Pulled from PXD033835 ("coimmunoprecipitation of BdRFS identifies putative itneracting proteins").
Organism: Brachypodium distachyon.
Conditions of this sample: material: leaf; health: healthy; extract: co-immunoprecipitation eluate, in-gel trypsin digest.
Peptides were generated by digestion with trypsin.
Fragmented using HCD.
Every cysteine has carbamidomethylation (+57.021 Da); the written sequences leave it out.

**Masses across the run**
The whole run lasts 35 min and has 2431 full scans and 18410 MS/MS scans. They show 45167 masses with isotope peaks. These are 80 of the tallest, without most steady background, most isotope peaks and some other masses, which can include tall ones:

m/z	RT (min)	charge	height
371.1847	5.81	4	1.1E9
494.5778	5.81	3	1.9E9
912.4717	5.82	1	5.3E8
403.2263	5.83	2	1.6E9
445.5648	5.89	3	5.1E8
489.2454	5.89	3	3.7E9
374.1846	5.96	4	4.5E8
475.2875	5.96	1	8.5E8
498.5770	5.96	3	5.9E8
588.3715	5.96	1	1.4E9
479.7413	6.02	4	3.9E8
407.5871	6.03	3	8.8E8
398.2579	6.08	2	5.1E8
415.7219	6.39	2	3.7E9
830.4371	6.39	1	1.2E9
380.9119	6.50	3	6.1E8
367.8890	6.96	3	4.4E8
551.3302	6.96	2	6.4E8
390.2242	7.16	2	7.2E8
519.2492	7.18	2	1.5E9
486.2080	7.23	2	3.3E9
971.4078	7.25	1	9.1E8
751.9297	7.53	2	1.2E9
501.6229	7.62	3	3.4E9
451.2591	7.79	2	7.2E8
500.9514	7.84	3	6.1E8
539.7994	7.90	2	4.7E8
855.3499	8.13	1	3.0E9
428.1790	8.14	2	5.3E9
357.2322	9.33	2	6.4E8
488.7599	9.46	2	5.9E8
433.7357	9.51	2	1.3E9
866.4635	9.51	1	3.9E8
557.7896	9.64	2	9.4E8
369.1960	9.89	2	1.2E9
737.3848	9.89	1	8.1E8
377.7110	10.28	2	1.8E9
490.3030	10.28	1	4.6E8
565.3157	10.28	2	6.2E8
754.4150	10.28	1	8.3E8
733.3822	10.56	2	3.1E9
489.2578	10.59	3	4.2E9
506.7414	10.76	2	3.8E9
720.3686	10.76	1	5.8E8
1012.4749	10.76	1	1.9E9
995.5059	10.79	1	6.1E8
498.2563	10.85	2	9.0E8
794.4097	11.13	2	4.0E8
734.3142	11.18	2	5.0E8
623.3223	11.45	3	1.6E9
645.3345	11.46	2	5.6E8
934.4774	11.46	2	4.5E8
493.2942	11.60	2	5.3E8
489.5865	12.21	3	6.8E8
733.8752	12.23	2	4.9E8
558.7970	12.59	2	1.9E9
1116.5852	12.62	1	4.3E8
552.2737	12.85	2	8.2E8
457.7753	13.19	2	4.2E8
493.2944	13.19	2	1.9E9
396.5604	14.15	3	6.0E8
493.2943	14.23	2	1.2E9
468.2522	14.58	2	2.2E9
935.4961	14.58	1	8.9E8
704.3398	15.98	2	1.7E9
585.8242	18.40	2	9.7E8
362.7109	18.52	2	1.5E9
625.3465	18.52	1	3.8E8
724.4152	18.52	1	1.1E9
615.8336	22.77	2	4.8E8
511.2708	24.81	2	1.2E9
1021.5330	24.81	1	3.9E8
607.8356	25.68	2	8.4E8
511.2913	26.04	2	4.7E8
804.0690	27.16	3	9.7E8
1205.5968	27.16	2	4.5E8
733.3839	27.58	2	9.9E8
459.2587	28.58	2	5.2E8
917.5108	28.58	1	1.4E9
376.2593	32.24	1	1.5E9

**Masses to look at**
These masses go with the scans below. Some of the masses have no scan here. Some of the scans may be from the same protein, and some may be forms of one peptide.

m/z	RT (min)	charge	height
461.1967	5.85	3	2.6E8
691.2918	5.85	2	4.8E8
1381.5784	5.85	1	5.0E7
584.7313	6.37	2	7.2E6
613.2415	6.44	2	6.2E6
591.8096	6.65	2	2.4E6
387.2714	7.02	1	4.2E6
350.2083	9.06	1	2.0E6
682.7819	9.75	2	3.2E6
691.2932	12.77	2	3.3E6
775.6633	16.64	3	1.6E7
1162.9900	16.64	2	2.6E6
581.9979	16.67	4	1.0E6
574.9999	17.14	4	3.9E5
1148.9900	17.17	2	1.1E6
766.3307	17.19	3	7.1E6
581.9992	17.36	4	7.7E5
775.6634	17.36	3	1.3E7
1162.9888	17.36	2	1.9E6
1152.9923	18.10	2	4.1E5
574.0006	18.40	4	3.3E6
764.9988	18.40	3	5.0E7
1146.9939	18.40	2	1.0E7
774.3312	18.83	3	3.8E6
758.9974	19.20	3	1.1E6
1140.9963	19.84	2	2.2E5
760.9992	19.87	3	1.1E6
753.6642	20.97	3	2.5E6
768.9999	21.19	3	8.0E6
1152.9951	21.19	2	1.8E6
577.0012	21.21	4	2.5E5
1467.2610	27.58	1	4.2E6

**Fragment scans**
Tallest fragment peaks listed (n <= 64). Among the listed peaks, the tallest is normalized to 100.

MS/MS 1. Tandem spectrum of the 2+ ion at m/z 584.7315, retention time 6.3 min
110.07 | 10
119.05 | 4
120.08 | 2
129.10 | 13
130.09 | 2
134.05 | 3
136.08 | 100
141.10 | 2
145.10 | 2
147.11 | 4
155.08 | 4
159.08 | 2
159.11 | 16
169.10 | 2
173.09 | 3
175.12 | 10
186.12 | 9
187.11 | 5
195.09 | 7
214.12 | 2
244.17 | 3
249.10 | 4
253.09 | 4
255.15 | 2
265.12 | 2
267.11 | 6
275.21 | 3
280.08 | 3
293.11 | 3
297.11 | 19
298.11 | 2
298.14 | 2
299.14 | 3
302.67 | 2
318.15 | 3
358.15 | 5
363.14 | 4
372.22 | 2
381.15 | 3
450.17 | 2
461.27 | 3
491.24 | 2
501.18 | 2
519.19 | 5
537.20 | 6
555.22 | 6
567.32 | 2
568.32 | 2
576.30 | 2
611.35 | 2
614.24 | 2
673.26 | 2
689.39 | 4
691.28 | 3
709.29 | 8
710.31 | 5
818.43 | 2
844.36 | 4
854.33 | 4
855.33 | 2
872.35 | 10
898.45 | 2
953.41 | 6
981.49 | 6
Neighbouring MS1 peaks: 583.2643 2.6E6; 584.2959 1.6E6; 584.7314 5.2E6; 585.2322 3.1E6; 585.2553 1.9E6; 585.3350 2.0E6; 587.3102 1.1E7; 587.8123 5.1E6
Likeliest peptide: EHNSSPGYYD 99%
From: Ribulose bisphosphate carboxylase small subunit, chloroplastic (LOC100840557, I1IIT7)
Annotated peaks: {"imm(H)": 110.07, "y1+": 134.05, "imm(Y)": 136.08, "internal-PG": 155.08, "b2-H2O+": 249.10, "b2+": 267.11, "y2+": 297.11, "internal-PGY": 318.15, "b3-H2O+": 363.14, "b3+": 381.15, "b4-H2O+": 450.17, "b5-H2O+": 537.20, "b5+": 555.22, "y5+": 614.24, "b7-H2O+": 691.28, "b7+": 709.29, "a8+": 844.36, "b8-H2O+": 854.33, "b8-NH3+": 855.33, "b8+": 872.35}

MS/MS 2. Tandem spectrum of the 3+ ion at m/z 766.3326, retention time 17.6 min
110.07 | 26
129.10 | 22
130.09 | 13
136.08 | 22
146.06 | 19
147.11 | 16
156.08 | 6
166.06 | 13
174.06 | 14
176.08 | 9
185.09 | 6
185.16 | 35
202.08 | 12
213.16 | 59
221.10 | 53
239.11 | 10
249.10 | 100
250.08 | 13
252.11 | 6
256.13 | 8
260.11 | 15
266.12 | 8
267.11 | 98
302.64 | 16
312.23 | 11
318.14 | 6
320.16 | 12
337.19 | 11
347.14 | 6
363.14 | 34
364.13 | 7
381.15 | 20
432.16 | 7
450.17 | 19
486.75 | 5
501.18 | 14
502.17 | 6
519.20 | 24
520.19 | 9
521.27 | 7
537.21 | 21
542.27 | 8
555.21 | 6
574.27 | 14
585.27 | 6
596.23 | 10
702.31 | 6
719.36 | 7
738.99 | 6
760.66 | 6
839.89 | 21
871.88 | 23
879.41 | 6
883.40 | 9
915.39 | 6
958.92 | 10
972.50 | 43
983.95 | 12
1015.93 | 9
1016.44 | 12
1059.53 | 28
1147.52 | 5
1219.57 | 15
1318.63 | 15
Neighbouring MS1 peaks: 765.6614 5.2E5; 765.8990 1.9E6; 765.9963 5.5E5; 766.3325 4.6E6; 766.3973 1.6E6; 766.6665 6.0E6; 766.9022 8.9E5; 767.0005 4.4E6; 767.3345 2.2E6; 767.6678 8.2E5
Likeliest peptide: EHNSSPGYYDGRYWTM(ox)W(kyn)K 40%
From: Ribulose bisphosphate carboxylase small subunit, chloroplastic (LOC100840557, I1IIT7), if the peptide is right
Annotated peaks: {"imm(H)": 110.07, "y1-H2O+": 129.10, "y1-NH3+": 130.09, "imm(Y)": 136.08, "y1+": 147.11, "internal-SP": 185.09, "internal-NS": 202.08, "a2+": 239.11, "b2-H2O+": 249.10, "internal-HN": 252.11, "b2+": 267.11, "internal-PGY": 318.14, "y2-NH3+": 320.16, "y2+": 337.19, "b3-H2O+": 363.14, "b3+": 381.15, "b4-H2O+": 450.17, "y4-CH4SO+": 521.27, "b5-H2O+": 537.21, "y8-CH4SO++": 542.27, "b5+": 555.21, "y8++": 574.27, "y4+": 585.27, "p-NH3+++": 760.66, "y13-CH4SO++": 839.89, "y13++": 871.88, "y14-CH4SO++": 883.40, "y14++": 915.39, "y15++": 958.92, "y16++": 1015.93, "y16++ isotope": 1016.44}

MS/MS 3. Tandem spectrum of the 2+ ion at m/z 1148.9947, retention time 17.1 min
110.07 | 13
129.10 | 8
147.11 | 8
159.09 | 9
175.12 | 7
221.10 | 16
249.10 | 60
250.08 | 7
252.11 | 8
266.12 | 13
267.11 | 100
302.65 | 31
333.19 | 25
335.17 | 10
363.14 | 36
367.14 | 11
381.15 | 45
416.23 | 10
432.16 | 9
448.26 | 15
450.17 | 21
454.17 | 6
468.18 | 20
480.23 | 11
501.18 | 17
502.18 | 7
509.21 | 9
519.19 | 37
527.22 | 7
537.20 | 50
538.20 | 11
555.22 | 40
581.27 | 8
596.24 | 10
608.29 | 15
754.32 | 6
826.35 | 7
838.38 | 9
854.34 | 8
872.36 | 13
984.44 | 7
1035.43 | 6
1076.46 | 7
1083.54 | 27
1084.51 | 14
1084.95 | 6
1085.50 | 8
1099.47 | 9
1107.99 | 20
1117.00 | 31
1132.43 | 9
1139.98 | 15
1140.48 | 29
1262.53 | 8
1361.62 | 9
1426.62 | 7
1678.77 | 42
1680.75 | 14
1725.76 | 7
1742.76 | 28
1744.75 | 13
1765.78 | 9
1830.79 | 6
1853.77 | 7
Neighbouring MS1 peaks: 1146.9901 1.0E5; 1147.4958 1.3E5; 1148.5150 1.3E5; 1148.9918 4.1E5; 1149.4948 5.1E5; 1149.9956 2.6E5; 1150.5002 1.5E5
Relative to scan 1, this peptide measures about 1128.53 Da heavier. Recurring here: that scan's b2+, b3+ and b5+. Moved by the same mass: that scan's y5+ to 1742.76 (y13+ here).
Likeliest peptide: EHNSSPGYYDGRYW(kyn)TM(ox)WK 85%
From: Ribulose bisphosphate carboxylase small subunit, chloroplastic (LOC100840557, I1IIT7)
Annotated peaks: {"imm(H)": 110.07, "y1-H2O+": 129.10, "y1+": 147.11, "imm(W)": 159.09, "b2-H2O+": 249.10, "internal-HN": 252.11, "b2+": 267.11, "y2+": 333.19, "b3-H2O+": 363.14, "b3+": 381.15, "y3-CH4SO+": 416.23, "b4-H2O+": 450.17, "b4+": 468.18, "y3+": 480.23, "a5+": 527.22, "b5-H2O+": 537.20, "b5+": 555.22, "y4+": 581.27, "internal-PGYYD": 596.24, "y5-NH3+": 754.32, "b8-H2O+": 854.34, "p-CH4SO++": 1117.00, "b10-H2O+": 1132.43, "p-H2O++": 1139.98, "p-NH3++": 1140.48, "y10-CH4SO+": 1361.62, "y13-CH4SO+": 1678.77, "y13+": 1742.76}

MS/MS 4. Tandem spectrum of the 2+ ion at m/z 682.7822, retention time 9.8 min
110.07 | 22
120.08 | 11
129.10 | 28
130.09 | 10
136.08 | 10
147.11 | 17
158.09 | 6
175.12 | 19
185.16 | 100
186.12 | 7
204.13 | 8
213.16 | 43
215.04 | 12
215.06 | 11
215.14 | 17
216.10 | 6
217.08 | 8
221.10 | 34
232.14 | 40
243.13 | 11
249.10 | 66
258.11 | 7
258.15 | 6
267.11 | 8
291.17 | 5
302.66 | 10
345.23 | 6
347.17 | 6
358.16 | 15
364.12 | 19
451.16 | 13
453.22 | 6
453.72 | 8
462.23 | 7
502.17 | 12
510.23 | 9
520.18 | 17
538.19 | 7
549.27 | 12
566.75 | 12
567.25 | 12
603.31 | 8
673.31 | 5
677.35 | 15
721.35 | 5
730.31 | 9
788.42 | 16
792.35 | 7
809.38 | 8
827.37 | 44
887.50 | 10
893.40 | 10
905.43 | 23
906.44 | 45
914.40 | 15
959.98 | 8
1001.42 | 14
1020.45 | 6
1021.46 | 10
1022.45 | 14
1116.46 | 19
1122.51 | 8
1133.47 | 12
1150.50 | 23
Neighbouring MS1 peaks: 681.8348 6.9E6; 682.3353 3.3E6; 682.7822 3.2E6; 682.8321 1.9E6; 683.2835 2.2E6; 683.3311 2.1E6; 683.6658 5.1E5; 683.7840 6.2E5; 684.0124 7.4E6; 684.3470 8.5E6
Likeliest peptide: EHN(-nh3)SSPGYYDGR 90%
From: Ribulose bisphosphate carboxylase small subunit, chloroplastic (LOC100840557, I1IIT7)
Annotated peaks: {"imm(H)": 110.07, "imm(Y)": 136.08, "y1-NH3+": 158.09, "y1+": 175.12, "y2+": 232.14, "b2-H2O+": 249.10, "b2+": 267.11, "y3+": 347.17, "b3+": 364.12, "b4+": 451.16, "y4+": 510.23, "b5-H2O+": 520.18, "b5+": 538.19, "y6+": 730.31, "y7+": 827.37, "y8+": 914.40, "y9+": 1001.42}

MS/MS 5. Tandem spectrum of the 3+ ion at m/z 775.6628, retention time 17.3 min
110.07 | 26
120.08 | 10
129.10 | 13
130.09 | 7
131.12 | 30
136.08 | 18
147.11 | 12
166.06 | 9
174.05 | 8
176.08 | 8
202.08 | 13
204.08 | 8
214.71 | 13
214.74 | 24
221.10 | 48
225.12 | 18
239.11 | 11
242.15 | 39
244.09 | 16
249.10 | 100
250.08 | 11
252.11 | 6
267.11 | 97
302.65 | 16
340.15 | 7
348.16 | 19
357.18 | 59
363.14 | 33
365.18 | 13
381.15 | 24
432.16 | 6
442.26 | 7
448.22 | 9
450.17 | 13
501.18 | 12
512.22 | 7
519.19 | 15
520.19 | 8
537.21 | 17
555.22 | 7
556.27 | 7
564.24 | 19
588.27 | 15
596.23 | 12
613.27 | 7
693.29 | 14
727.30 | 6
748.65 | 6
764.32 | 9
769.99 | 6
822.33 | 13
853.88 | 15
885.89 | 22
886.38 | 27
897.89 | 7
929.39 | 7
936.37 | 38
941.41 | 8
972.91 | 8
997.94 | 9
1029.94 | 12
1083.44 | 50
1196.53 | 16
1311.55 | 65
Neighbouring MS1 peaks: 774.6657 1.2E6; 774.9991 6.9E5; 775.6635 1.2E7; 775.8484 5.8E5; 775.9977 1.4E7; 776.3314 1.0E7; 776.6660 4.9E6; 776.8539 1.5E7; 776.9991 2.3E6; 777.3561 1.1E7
Against scan 3, this peptide measures about 27.99 Da heavier. Recurring here: that scan's b2+, b3+, b5+ and y1+.
Likeliest peptide: EHNSSPGYYDGRYWTM(ox)W(diox)K 90%
From: Ribulose bisphosphate carboxylase small subunit, chloroplastic (LOC100840557, I1IIT7)
Annotated peaks: {"imm(H)": 110.07, "y1-H2O+": 129.10, "y1-NH3+": 130.09, "imm(Y)": 136.08, "y1+": 147.11, "internal-NS": 202.08, "a2+": 239.11, "b2-H2O+": 249.10, "internal-HN": 252.11, "b2+": 267.11, "y2-NH3+": 348.16, "b3-H2O+": 363.14, "y2+": 365.18, "b3+": 381.15, "y3-CH4SO+": 448.22, "b4-H2O+": 450.17, "y3+": 512.22, "b5-H2O+": 537.21, "b5+": 555.22, "y8-CH4SO++": 556.27, "y8++": 588.27, "y4-NH3+": 596.23, "y4+": 613.27, "y10++": 727.30, "p-NH3+++": 769.99, "y13-CH4SO++": 853.88, "y13++": 885.89, "y13++ isotope": 886.38, "y14++": 929.39, "y15++": 972.91, "y16-CH4SO++": 997.94, "y16++": 1029.94}

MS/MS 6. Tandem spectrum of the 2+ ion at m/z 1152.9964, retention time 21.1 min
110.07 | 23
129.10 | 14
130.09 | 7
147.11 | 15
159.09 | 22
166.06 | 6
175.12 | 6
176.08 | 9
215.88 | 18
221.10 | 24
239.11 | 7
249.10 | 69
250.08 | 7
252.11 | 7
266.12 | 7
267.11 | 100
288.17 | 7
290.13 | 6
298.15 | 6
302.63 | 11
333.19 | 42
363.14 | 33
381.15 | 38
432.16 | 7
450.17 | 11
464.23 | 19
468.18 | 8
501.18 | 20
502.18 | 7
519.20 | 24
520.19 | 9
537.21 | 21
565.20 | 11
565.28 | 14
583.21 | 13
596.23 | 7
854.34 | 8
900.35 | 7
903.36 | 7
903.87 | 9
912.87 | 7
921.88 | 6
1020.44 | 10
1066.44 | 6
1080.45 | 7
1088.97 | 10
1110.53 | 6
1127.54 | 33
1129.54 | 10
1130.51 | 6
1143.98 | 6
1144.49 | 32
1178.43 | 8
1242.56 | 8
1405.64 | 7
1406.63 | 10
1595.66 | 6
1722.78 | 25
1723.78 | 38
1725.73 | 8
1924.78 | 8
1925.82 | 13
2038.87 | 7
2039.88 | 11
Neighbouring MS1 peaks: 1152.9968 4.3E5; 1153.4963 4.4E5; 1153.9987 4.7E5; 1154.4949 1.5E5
Compared with scan 3, this peptide measures about 8.00 Da heavier. Recurring here: that scan's b2+, b3+, b4+, y1+ and y2+.
Likeliest peptide: EHNSS(fo)PGYYDGRYWTMWK 90%
From: Ribulose bisphosphate carboxylase small subunit, chloroplastic (LOC100840557, I1IIT7)
Annotated peaks: {"imm(H)": 110.07, "y1-H2O+": 129.10, "y1-NH3+": 130.09, "y1+": 147.11, "imm(W)": 159.09, "a2+": 239.11, "b2-H2O+": 249.10, "internal-HN": 252.11, "b2+": 267.11, "y2+": 333.19, "b3-H2O+": 363.14, "b3+": 381.15, "b4-H2O+": 450.17, "y3+": 464.23, "b4+": 468.18, "b5-H2O+": 565.20, "y4+": 565.28, "b5+": 583.21, "b8+": 900.35, "b15-NH3++": 912.87, "y8-NH3+": 1110.53, "y8+": 1127.54, "p-H2O++": 1143.98, "b10+": 1178.43, "y10+": 1405.64, "y10+ isotope": 1406.63, "y13+": 1722.78, "y13+ isotope": 1723.78, "y16+": 2038.87, "y16+ isotope": 2039.88}

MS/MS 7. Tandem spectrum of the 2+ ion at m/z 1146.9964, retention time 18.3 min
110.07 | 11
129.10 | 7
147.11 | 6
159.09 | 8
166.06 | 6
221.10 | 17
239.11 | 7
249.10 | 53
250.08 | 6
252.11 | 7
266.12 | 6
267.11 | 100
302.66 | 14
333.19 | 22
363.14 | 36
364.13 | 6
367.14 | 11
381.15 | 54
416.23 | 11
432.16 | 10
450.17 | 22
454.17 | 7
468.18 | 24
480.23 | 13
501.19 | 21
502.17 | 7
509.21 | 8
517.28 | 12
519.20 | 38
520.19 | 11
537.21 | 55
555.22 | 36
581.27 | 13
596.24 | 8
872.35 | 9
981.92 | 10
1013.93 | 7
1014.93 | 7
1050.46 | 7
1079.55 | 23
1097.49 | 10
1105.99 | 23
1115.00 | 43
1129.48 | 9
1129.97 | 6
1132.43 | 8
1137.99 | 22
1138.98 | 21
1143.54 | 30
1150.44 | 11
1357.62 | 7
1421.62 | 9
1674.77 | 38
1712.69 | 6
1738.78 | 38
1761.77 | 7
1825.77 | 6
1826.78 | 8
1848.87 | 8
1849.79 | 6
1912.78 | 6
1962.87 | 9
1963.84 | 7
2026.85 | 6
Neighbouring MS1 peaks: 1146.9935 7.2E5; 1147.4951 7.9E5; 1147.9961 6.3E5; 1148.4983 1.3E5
Relative to scan 3, the neutral mass is about 4.00 Da lighter. Recurring here: scan 3's b2+, b3+, b4+, b5+, y1+, y2+, y3+ and y4+. Shifted by that mass: scan 3's y13+ to 1738.78.
Likeliest peptide: EHNSSPGYYDGRYWTM(ox)WK 99%
From: Ribulose bisphosphate carboxylase small subunit, chloroplastic (LOC100840557, I1IIT7)
Annotated peaks: {"imm(H)": 110.07, "y1-H2O+": 129.10, "y1+": 147.11, "imm(W)": 159.09, "a2+": 239.11, "b2-H2O+": 249.10, "internal-HN": 252.11, "b2+": 267.11, "y2+": 333.19, "b3-H2O+": 363.14, "b3-NH3+": 364.13, "b3+": 381.15, "y3-CH4SO+": 416.23, "b4-H2O+": 450.17, "b4+": 468.18, "y3+": 480.23, "b9-H2O++": 509.21, "y4-CH4SO+": 517.28, "b5-H2O+": 537.21, "b5+": 555.22, "y4+": 581.27, "b8+": 872.35, "y16++": 1013.93, "y8-CH4SO+": 1079.55, "b10-H2O+": 1132.43, "p-H2O++": 1137.99, "y8+": 1143.54, "b10+": 1150.44, "y10+": 1421.62, "y13-CH4SO+": 1674.77, "b14+": 1712.69, "y13+": 1738.78, "y14+": 1825.77, "y14+ isotope": 1826.78, "y16-CH4SO+": 1962.87, "y16+": 2026.85}

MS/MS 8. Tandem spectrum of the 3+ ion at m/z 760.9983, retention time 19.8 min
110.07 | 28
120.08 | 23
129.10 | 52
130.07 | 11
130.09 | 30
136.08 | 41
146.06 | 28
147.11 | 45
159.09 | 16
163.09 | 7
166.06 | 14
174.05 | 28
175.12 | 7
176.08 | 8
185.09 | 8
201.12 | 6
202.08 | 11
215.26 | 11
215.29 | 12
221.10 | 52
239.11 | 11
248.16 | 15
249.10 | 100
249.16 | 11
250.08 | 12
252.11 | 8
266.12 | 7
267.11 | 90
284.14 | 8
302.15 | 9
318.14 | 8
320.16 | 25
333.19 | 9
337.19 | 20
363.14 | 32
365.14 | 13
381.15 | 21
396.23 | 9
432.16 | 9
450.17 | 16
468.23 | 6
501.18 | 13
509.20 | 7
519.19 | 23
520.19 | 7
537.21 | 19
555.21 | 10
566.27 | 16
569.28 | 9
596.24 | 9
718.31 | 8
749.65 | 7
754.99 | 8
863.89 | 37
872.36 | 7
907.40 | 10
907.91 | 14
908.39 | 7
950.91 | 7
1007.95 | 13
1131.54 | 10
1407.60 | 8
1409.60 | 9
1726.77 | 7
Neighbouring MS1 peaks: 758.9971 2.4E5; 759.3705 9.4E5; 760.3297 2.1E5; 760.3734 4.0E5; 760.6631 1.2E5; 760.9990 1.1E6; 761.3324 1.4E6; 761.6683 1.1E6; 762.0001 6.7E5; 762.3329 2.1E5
Relative to scan 3, the neutral mass is about 16.00 Da lighter. Recurring here: scan 3's b2+, b3+, b5+ and y1+. Moved by the same mass: scan 3's y13+ to 1726.77.
Likeliest peptide: EHNSSPGYYDGRYWTMW(kyn)K 90%
From: Ribulose bisphosphate carboxylase small subunit, chloroplastic (LOC100840557, I1IIT7)
Annotated peaks: {"imm(H)": 110.07, "y1-H2O+": 129.10, "y1-NH3+": 130.09, "imm(Y)": 136.08, "y1+": 147.11, "imm(W)": 159.09, "internal-SP": 185.09, "internal-NS": 202.08, "a2+": 239.11, "b2-H2O+": 249.10, "internal-HN": 252.11, "b2+": 267.11, "internal-PGY": 318.14, "y2-NH3+": 320.16, "y2+": 337.19, "b3-H2O+": 363.14, "b3+": 381.15, "b4-H2O+": 450.17, "y3+": 468.23, "b9-H2O++": 509.20, "b5-H2O+": 537.21, "b5+": 555.21, "y8++": 566.27, "y4+": 569.28, "internal-PGYYD": 596.24, "p-H2O+++": 754.99, "y13++": 863.89, "b8+": 872.36, "b15++": 907.40, "b15++ isotope": 907.91, "y15++": 950.91, "y16++": 1007.95, "y8+": 1131.54, "y10+": 1409.60, "y13+": 1726.77}

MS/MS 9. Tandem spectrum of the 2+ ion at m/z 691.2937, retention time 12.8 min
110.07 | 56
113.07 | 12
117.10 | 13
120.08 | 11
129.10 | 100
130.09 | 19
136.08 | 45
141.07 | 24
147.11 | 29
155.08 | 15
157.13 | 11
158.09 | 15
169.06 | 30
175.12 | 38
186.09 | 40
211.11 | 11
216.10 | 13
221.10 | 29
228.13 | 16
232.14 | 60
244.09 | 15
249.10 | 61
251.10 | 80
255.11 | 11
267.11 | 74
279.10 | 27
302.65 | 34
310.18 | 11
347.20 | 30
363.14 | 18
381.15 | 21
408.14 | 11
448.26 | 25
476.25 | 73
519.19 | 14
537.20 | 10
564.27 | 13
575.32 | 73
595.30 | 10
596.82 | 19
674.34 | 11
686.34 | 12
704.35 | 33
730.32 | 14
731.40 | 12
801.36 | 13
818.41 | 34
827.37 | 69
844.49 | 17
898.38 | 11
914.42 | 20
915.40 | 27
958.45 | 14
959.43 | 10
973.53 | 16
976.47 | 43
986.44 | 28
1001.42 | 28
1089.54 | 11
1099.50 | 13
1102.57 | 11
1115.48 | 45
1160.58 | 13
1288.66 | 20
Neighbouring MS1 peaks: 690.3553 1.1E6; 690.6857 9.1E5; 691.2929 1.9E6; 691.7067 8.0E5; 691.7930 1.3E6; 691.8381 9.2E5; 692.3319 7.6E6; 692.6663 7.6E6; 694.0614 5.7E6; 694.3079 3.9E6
Compared with scan 4, the neutral mass is about 17.02 Da heavier. Shared peaks include that scan's b2+, y1+, y2+, y6+, y7+ and y9+. Moved by the same mass: scan 4's b3+ to 381.15.
Likeliest peptide: EHNSSPGYYDGR 99%
From: Ribulose bisphosphate carboxylase small subunit, chloroplastic (LOC100840557, I1IIT7)
Annotated peaks: {"imm(H)": 110.07, "imm(Y)": 136.08, "y1-NH3+": 158.09, "y1+": 175.12, "y2+": 232.14, "b2-H2O+": 249.10, "b2+": 267.11, "b3-H2O+": 363.14, "b3+": 381.15, "b5-H2O+": 537.20, "y6+": 730.32, "y7+": 827.37, "y9+": 1001.42, "y10+": 1115.48}

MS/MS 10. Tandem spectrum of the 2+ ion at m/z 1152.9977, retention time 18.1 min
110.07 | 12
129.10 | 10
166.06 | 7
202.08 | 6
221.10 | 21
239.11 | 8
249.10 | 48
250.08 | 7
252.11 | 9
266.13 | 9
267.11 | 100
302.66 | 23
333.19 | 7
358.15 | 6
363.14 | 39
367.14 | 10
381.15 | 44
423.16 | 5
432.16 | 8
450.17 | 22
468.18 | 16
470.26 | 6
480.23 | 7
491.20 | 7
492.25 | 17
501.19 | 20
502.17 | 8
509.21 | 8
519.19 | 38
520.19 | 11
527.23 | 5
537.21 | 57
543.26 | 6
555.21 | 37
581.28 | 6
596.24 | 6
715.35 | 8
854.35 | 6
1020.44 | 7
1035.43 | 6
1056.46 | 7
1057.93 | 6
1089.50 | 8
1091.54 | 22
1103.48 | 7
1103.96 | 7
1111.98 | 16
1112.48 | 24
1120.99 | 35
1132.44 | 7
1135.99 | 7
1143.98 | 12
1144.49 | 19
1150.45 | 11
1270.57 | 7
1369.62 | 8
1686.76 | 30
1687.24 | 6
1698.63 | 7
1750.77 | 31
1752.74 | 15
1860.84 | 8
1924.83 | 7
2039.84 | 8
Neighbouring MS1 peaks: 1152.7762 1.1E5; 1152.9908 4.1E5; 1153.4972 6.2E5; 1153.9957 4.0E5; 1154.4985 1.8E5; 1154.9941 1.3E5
Likeliest peptide: EHNSSPGYYDGRYWT(fo)MWK 35%
From: Ribulose bisphosphate carboxylase small subunit, chloroplastic (LOC100840557, I1IIT7), if the peptide is right
Annotated peaks: {"imm(H)": 110.07, "y1-H2O+": 129.10, "internal-NS": 202.08, "a2+": 239.11, "b2-H2O+": 249.10, "internal-HN": 252.11, "b2+": 267.11, "y2+": 333.19, "b3-H2O+": 363.14, "b3+": 381.15, "b4-H2O+": 450.17, "b4+": 468.18, "b9-H2O++": 509.21, "b5-H2O+": 537.21, "b5+": 555.21, "internal-PGYYD": 596.24, "b8-H2O+": 854.35, "b10-H2O+": 1132.44, "p-H2O++": 1143.98, "p-NH3++": 1144.49, "b10+": 1150.45, "y9+": 1270.57, "y13+": 1750.77, "y15+": 1924.83}

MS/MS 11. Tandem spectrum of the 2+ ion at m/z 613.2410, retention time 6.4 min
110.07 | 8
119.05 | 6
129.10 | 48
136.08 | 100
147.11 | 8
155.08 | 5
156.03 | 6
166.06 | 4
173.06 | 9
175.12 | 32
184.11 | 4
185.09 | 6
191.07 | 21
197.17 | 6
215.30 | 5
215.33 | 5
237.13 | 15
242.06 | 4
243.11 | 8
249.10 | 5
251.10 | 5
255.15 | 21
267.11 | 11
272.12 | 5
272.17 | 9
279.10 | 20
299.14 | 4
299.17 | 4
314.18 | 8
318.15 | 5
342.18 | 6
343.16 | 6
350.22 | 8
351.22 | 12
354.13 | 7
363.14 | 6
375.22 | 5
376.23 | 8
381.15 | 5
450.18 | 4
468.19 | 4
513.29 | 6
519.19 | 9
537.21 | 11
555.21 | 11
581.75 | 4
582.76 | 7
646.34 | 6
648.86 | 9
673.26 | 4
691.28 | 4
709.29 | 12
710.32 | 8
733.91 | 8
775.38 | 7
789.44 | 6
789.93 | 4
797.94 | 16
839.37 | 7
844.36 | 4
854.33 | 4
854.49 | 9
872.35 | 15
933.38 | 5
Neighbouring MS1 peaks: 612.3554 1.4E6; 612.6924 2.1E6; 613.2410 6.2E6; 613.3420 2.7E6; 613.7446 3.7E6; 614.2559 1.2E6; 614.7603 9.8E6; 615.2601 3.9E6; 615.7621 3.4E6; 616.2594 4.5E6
Relative to scan 1, this peptide measures about 57.02 Da heavier. Shared peaks include that scan's b2+, b3+, b5+, b7+ and b8+. Moved by the same mass: that scan's y1+ to 191.07 (y2+ here), y2+ to 354.13 (y3+ here).
Likeliest peptide: EHNSSPGYYDG 99%
From: Ribulose bisphosphate carboxylase small subunit, chloroplastic (LOC100840557, I1IIT7)
Annotated peaks: {"imm(H)": 110.07, "imm(Y)": 136.08, "y2-H2O+": 173.06, "y2+": 191.07, "b2-H2O+": 249.10, "b2+": 267.11, "internal-SSP": 272.12, "internal-PGY": 318.15, "y3+": 354.13, "b3-H2O+": 363.14, "b3+": 381.15, "b4-H2O+": 450.18, "b5-H2O+": 537.21, "b5+": 555.21, "b7-H2O+": 691.28, "b7+": 709.29, "a8+": 844.36, "b8-H2O+": 854.33, "b8+": 872.35}

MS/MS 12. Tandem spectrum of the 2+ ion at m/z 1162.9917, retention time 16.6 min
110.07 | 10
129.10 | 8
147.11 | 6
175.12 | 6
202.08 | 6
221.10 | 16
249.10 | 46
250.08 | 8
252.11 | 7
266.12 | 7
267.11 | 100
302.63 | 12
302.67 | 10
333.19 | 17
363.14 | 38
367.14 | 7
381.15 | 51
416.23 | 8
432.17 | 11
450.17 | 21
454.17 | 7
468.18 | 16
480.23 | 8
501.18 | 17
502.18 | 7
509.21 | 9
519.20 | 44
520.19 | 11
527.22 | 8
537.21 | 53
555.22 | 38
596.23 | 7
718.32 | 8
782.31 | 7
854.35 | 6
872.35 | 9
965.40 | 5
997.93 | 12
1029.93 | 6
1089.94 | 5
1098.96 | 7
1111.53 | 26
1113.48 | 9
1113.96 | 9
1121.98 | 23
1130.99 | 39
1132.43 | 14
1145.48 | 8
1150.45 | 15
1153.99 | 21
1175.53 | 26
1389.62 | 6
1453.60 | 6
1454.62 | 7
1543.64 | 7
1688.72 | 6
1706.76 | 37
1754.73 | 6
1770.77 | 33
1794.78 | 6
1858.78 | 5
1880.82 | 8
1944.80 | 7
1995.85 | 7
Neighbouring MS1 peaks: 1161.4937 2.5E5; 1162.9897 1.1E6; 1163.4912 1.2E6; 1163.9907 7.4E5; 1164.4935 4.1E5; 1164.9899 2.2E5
Same neutral mass as scan 5, in a different charge state. A modification may sit on another residue here, which would move the fragments between the two sites. Recurring here: scan 5's b2+, b3+, b5+, y1+ and y16++.
Likeliest peptide: EHNSSPGYYDGRYW(diox)TM(ox)WK 85%
From: Ribulose bisphosphate carboxylase small subunit, chloroplastic (LOC100840557, I1IIT7)
Annotated peaks: {"imm(H)": 110.07, "y1-H2O+": 129.10, "y1+": 147.11, "internal-NS": 202.08, "b2-H2O+": 249.10, "internal-HN": 252.11, "b2+": 267.11, "y2+": 333.19, "b3-H2O+": 363.14, "b3+": 381.15, "y3-CH4SO+": 416.23, "b4-H2O+": 450.17, "b4+": 468.18, "y3+": 480.23, "b9-H2O++": 509.21, "a5+": 527.22, "b5-H2O+": 537.21, "b5+": 555.22, "internal-PGYYD": 596.23, "y10-H2O++": 718.32, "y5-NH3+": 782.31, "b8-H2O+": 854.35, "b8+": 872.35, "y16-CH4SO++": 997.93, "y16++": 1029.93, "b17++": 1089.94, "y8-CH4SO+": 1111.53, "p-CH4SO++": 1130.99, "b10-H2O+": 1132.43, "b10+": 1150.45, "p-H2O++": 1153.99, "y8+": 1175.53, "y10-CH4SO+": 1389.62, "y10+": 1453.60, "y13-CH4SO+": 1706.76, "y13+": 1770.77, "y15-CH4SO+": 1880.82}

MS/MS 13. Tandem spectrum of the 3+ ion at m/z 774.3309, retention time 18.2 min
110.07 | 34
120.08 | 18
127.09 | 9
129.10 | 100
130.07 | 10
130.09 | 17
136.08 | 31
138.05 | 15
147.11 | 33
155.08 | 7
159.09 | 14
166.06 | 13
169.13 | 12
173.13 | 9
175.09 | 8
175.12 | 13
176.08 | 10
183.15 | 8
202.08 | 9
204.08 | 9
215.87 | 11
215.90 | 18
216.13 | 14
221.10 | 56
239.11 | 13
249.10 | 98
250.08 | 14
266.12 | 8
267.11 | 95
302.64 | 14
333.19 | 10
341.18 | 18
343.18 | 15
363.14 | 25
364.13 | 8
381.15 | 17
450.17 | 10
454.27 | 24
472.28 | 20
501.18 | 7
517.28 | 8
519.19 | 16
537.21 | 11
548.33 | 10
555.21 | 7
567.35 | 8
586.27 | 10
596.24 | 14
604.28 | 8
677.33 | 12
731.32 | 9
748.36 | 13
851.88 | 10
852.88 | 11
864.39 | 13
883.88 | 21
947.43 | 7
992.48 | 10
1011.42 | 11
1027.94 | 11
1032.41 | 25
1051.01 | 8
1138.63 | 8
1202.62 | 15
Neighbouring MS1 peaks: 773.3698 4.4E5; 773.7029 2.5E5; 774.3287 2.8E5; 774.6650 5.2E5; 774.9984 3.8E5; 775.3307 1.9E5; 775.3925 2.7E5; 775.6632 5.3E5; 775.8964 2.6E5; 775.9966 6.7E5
Likeliest peptide: EHNSSPGYYDGRYWT(fo)M(ox)WK 35%
From: Ribulose bisphosphate carboxylase small subunit, chloroplastic (LOC100840557, I1IIT7), if the peptide is right
Annotated peaks: {"imm(H)": 110.07, "internal-PG-CO": 127.09, "y1-H2O+": 129.10, "y1-NH3+": 130.09, "imm(Y)": 136.08, "y1+": 147.11, "internal-PG": 155.08, "imm(W)": 159.09, "internal-NS": 202.08, "a2+": 239.11, "b2-H2O+": 249.10, "b2+": 267.11, "y2+": 333.19, "b3-H2O+": 363.14, "b3-NH3+": 364.13, "b3+": 381.15, "b4-H2O+": 450.17, "b5-H2O+": 537.21, "b5+": 555.21, "y8++": 586.27, "internal-PGYYD": 596.24, "y17+++": 731.32, "y13-CH4SO++": 851.88, "y13++": 883.88, "y16++": 1027.94}

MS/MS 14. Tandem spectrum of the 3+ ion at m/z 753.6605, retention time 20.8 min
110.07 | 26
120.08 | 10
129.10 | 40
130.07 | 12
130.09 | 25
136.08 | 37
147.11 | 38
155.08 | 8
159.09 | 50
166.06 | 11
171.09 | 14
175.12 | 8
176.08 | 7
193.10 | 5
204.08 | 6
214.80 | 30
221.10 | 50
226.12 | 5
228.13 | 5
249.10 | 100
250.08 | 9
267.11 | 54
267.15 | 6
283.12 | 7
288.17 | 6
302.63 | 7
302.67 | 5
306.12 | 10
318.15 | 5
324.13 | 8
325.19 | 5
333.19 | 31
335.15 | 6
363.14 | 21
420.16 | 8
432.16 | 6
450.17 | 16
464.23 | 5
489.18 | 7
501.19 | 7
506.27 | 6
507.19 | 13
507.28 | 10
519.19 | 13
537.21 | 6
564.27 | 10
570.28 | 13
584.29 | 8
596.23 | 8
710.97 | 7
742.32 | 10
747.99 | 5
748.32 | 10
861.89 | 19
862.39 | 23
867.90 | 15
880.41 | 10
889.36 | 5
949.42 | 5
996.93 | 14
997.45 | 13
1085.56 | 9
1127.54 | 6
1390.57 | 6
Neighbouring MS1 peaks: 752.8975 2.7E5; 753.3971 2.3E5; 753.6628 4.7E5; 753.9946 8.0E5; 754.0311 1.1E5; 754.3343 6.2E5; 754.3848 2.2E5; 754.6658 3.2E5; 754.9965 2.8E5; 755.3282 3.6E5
Likeliest peptide: EHNS(-h2o)SPGYYDGRYWTMWK 35%
From: Ribulose bisphosphate carboxylase small subunit, chloroplastic (LOC100840557, I1IIT7), if the peptide is right
Annotated peaks: {"imm(H)": 110.07, "y1-H2O+": 129.10, "y1-NH3+": 130.09, "imm(Y)": 136.08, "y1+": 147.11, "internal-PG": 155.08, "imm(W)": 159.09, "b2-H2O+": 249.10, "b2+": 267.11, "internal-PGY": 318.15, "y2+": 333.19, "b3-H2O+": 363.14, "b4-H2O+": 432.16, "b4+": 450.17, "y3+": 464.23, "b5-H2O+": 519.19, "b5+": 537.21, "y8++": 564.27, "internal-PGYYD": 596.23, "p-NH3+++": 747.99, "p-NH3+++ isotope": 748.32, "y13++": 861.89, "y13++ isotope": 862.39, "b15-H2O++": 889.36, "y16++": 996.93, "y8+": 1127.54}

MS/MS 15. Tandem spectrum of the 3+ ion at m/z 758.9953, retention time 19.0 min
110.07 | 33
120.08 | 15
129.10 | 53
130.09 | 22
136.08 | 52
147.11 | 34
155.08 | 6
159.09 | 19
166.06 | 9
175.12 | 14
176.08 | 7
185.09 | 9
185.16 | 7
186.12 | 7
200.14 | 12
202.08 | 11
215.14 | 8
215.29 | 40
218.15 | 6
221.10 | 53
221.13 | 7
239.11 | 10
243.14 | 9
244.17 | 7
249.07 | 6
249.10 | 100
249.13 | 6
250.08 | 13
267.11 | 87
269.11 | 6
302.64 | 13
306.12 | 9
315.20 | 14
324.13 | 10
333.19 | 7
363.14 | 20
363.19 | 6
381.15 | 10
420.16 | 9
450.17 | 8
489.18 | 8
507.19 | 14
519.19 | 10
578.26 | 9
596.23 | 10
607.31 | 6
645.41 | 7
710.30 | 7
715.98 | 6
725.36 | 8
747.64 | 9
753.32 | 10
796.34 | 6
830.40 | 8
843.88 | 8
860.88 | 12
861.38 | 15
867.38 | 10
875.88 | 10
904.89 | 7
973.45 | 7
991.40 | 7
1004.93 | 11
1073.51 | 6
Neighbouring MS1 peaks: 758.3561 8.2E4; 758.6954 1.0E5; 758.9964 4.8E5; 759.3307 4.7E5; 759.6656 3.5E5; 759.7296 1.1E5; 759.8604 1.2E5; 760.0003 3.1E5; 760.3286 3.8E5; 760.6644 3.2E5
Likeliest peptide: EHNSSPGYYD(-h2o)GRYWTM(ox)WK 15%; else EHNSSPGYYDGRYWT(-h2o)M(ox)WK 10%; else EHNSS(-h2o)PGYYDGRYWTM(ox)WK 5%; else EHNS(-h2o)SPGYYDGRYWTM(ox)WK 5%
From: Ribulose bisphosphate carboxylase small subunit, chloroplastic (LOC100840557, I1IIT7), if the peptide is right
Annotated peaks (first sequence): {"imm(H)": 110.07, "y1-H2O+": 129.10, "y1-NH3+": 130.09, "imm(Y)": 136.08, "y1+": 147.11, "internal-PG": 155.08, "imm(W)": 159.09, "internal-SP": 185.09, "internal-NS": 202.08, "a2+": 239.11, "b2-H2O+": 249.10, "b2+": 267.11, "b5-H2O++": 269.11, "y2+": 333.19, "b3-H2O+": 363.14, "b3+": 381.15, "b4-H2O+": 450.17, "y17+++": 715.98, "p-NH3+++": 753.32, "y13++": 860.88, "y13++ isotope": 861.38, "y16++": 1004.93}

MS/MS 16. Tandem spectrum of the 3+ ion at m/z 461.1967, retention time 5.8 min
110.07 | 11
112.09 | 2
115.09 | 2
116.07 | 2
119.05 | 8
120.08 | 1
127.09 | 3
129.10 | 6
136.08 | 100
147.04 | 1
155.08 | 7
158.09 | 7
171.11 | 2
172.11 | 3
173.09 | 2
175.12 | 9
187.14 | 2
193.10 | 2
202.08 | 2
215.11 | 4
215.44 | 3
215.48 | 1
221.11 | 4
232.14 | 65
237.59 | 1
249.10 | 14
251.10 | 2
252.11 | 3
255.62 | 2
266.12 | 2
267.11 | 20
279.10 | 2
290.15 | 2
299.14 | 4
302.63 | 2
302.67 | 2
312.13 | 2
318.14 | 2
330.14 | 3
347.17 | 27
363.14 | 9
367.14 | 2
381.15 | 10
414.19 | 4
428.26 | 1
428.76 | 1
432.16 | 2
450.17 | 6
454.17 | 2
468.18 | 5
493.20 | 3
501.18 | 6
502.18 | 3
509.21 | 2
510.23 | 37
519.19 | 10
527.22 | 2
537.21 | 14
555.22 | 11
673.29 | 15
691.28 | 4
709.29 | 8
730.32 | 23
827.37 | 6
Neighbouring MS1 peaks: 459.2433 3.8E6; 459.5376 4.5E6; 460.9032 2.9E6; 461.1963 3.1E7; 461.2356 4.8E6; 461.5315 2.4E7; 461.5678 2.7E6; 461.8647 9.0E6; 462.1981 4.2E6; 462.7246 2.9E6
The same neutral mass as scan 9, at another charge, but 7 min earlier. Recurring here: that scan's b2+, b3+, y1+, y2+, y6+ and y7+.
Likeliest peptide: EHNSSPGYYDGR 99%
From: Ribulose bisphosphate carboxylase small subunit, chloroplastic (LOC100840557, I1IIT7)
Annotated peaks: {"imm(H)": 110.07, "imm(R-NH3)": 112.09, "internal-PG-CO": 127.09, "imm(Y)": 136.08, "internal-PG": 155.08, "y1-NH3+": 158.09, "y1+": 175.12, "internal-NS": 202.08, "y2-NH3+": 215.11, "y2+": 232.14, "b2-H2O+": 249.10, "internal-YD-CO": 251.10, "internal-HN": 252.11, "y4++": 255.62, "b2+": 267.11, "internal-YD": 279.10, "internal-PGY": 318.14, "y3-NH3+": 330.14, "y3+": 347.17, "b3-H2O+": 363.14, "b3+": 381.15, "y7++": 414.19, "b4-H2O+": 450.17, "b4+": 468.18, "y4-NH3+": 493.20, "b9-H2O++": 509.21, "y4+": 510.23, "a5+": 527.22, "b5-H2O+": 537.21, "b5+": 555.22, "y5+": 673.29, "b7-H2O+": 691.28, "b7+": 709.29, "y6+": 730.32, "y7+": 827.37}

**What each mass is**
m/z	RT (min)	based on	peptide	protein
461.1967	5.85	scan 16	EHNSSPGYYDGR	Ribulose bisphosphate carboxylase small subunit, chloroplastic (I1IIT7)
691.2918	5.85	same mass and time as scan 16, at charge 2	EHNSSPGYYDGR	Ribulose bisphosphate carboxylase small subunit, chloroplastic (I1IIT7)
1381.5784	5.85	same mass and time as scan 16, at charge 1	EHNSSPGYYDGR	Ribulose bisphosphate carboxylase small subunit, chloroplastic (I1IIT7)
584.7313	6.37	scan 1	EHNSSPGYYD	Ribulose bisphosphate carboxylase small subunit, chloroplastic (I1IIT7)
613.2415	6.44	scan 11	EHNSSPGYYDG	Ribulose bisphosphate carboxylase small subunit, chloroplastic (I1IIT7)
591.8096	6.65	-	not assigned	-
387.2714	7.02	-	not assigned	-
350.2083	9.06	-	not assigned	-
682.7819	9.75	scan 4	EHN(-nh3)SSPGYYDGR	Ribulose bisphosphate carboxylase small subunit, chloroplastic (I1IIT7)
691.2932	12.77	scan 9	EHNSSPGYYDGR	Ribulose bisphosphate carboxylase small subunit, chloroplastic (I1IIT7)
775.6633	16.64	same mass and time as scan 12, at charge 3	EHNSSPGYYDGRYW(diox)TM(ox)WK	Ribulose bisphosphate carboxylase small subunit, chloroplastic (I1IIT7)
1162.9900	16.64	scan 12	EHNSSPGYYDGRYW(diox)TM(ox)WK	Ribulose bisphosphate carboxylase small subunit, chloroplastic (I1IIT7)
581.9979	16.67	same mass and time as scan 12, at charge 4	EHNSSPGYYDGRYW(diox)TM(ox)WK	Ribulose bisphosphate carboxylase small subunit, chloroplastic (I1IIT7)
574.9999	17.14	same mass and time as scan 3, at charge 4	EHNSSPGYYDGRYW(kyn)TM(ox)WK	Ribulose bisphosphate carboxylase small subunit, chloroplastic (I1IIT7)
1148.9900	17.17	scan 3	EHNSSPGYYDGRYW(kyn)TM(ox)WK	Ribulose bisphosphate carboxylase small subunit, chloroplastic (I1IIT7)
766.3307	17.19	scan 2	EHNSSPGYYDGRYWTM(ox)W(kyn)K (only a guess)	Ribulose bisphosphate carboxylase small subunit, chloroplastic (I1IIT7), if the peptide is right
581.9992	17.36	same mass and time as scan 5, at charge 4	EHNSSPGYYDGRYWTM(ox)W(diox)K	Ribulose bisphosphate carboxylase small subunit, chloroplastic (I1IIT7)
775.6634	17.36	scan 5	EHNSSPGYYDGRYWTM(ox)W(diox)K	Ribulose bisphosphate carboxylase small subunit, chloroplastic (I1IIT7)
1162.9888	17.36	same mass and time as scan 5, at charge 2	EHNSSPGYYDGRYWTM(ox)W(diox)K	Ribulose bisphosphate carboxylase small subunit, chloroplastic (I1IIT7)
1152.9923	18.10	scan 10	EHNSSPGYYDGRYWT(fo)MWK (only a guess)	Ribulose bisphosphate carboxylase small subunit, chloroplastic (I1IIT7), if the peptide is right
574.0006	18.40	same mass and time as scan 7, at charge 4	EHNSSPGYYDGRYWTM(ox)WK	Ribulose bisphosphate carboxylase small subunit, chloroplastic (I1IIT7)
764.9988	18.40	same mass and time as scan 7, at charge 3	EHNSSPGYYDGRYWTM(ox)WK	Ribulose bisphosphate carboxylase small subunit, chloroplastic (I1IIT7)
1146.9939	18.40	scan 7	EHNSSPGYYDGRYWTM(ox)WK	Ribulose bisphosphate carboxylase small subunit, chloroplastic (I1IIT7)
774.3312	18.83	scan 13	EHNSSPGYYDGRYWT(fo)M(ox)WK (only a guess)	Ribulose bisphosphate carboxylase small subunit, chloroplastic (I1IIT7), if the peptide is right
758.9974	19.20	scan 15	EHNSSPGYYD(-h2o)GRYWTM(ox)WK (only a guess)	Ribulose bisphosphate carboxylase small subunit, chloroplastic (I1IIT7), if the peptide is right
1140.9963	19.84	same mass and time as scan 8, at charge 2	EHNSSPGYYDGRYWTMW(kyn)K	Ribulose bisphosphate carboxylase small subunit, chloroplastic (I1IIT7)
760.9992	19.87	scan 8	EHNSSPGYYDGRYWTMW(kyn)K	Ribulose bisphosphate carboxylase small subunit, chloroplastic (I1IIT7)
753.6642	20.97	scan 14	EHNS(-h2o)SPGYYDGRYWTMWK (only a guess)	Ribulose bisphosphate carboxylase small subunit, chloroplastic (I1IIT7), if the peptide is right
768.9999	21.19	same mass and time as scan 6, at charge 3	EHNSS(fo)PGYYDGRYWTMWK	Ribulose bisphosphate carboxylase small subunit, chloroplastic (I1IIT7)
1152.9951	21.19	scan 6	EHNSS(fo)PGYYDGRYWTMWK	Ribulose bisphosphate carboxylase small subunit, chloroplastic (I1IIT7)
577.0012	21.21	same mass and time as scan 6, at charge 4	EHNSS(fo)PGYYDGRYWTMWK	Ribulose bisphosphate carboxylase small subunit, chloroplastic (I1IIT7)
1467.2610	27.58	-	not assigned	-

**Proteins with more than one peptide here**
- Scans 1, 3, 4, 5, 6, 7, 8, 9, 11, 12 and 16: 4 peptides of Ribulose bisphosphate carboxylase small subunit, chloroplastic (LOC100840557, I1IIT7). These scans cover residues 100-117 of its 175 residues. Scans 2, 10, 13, 14 and 15 may belong here too.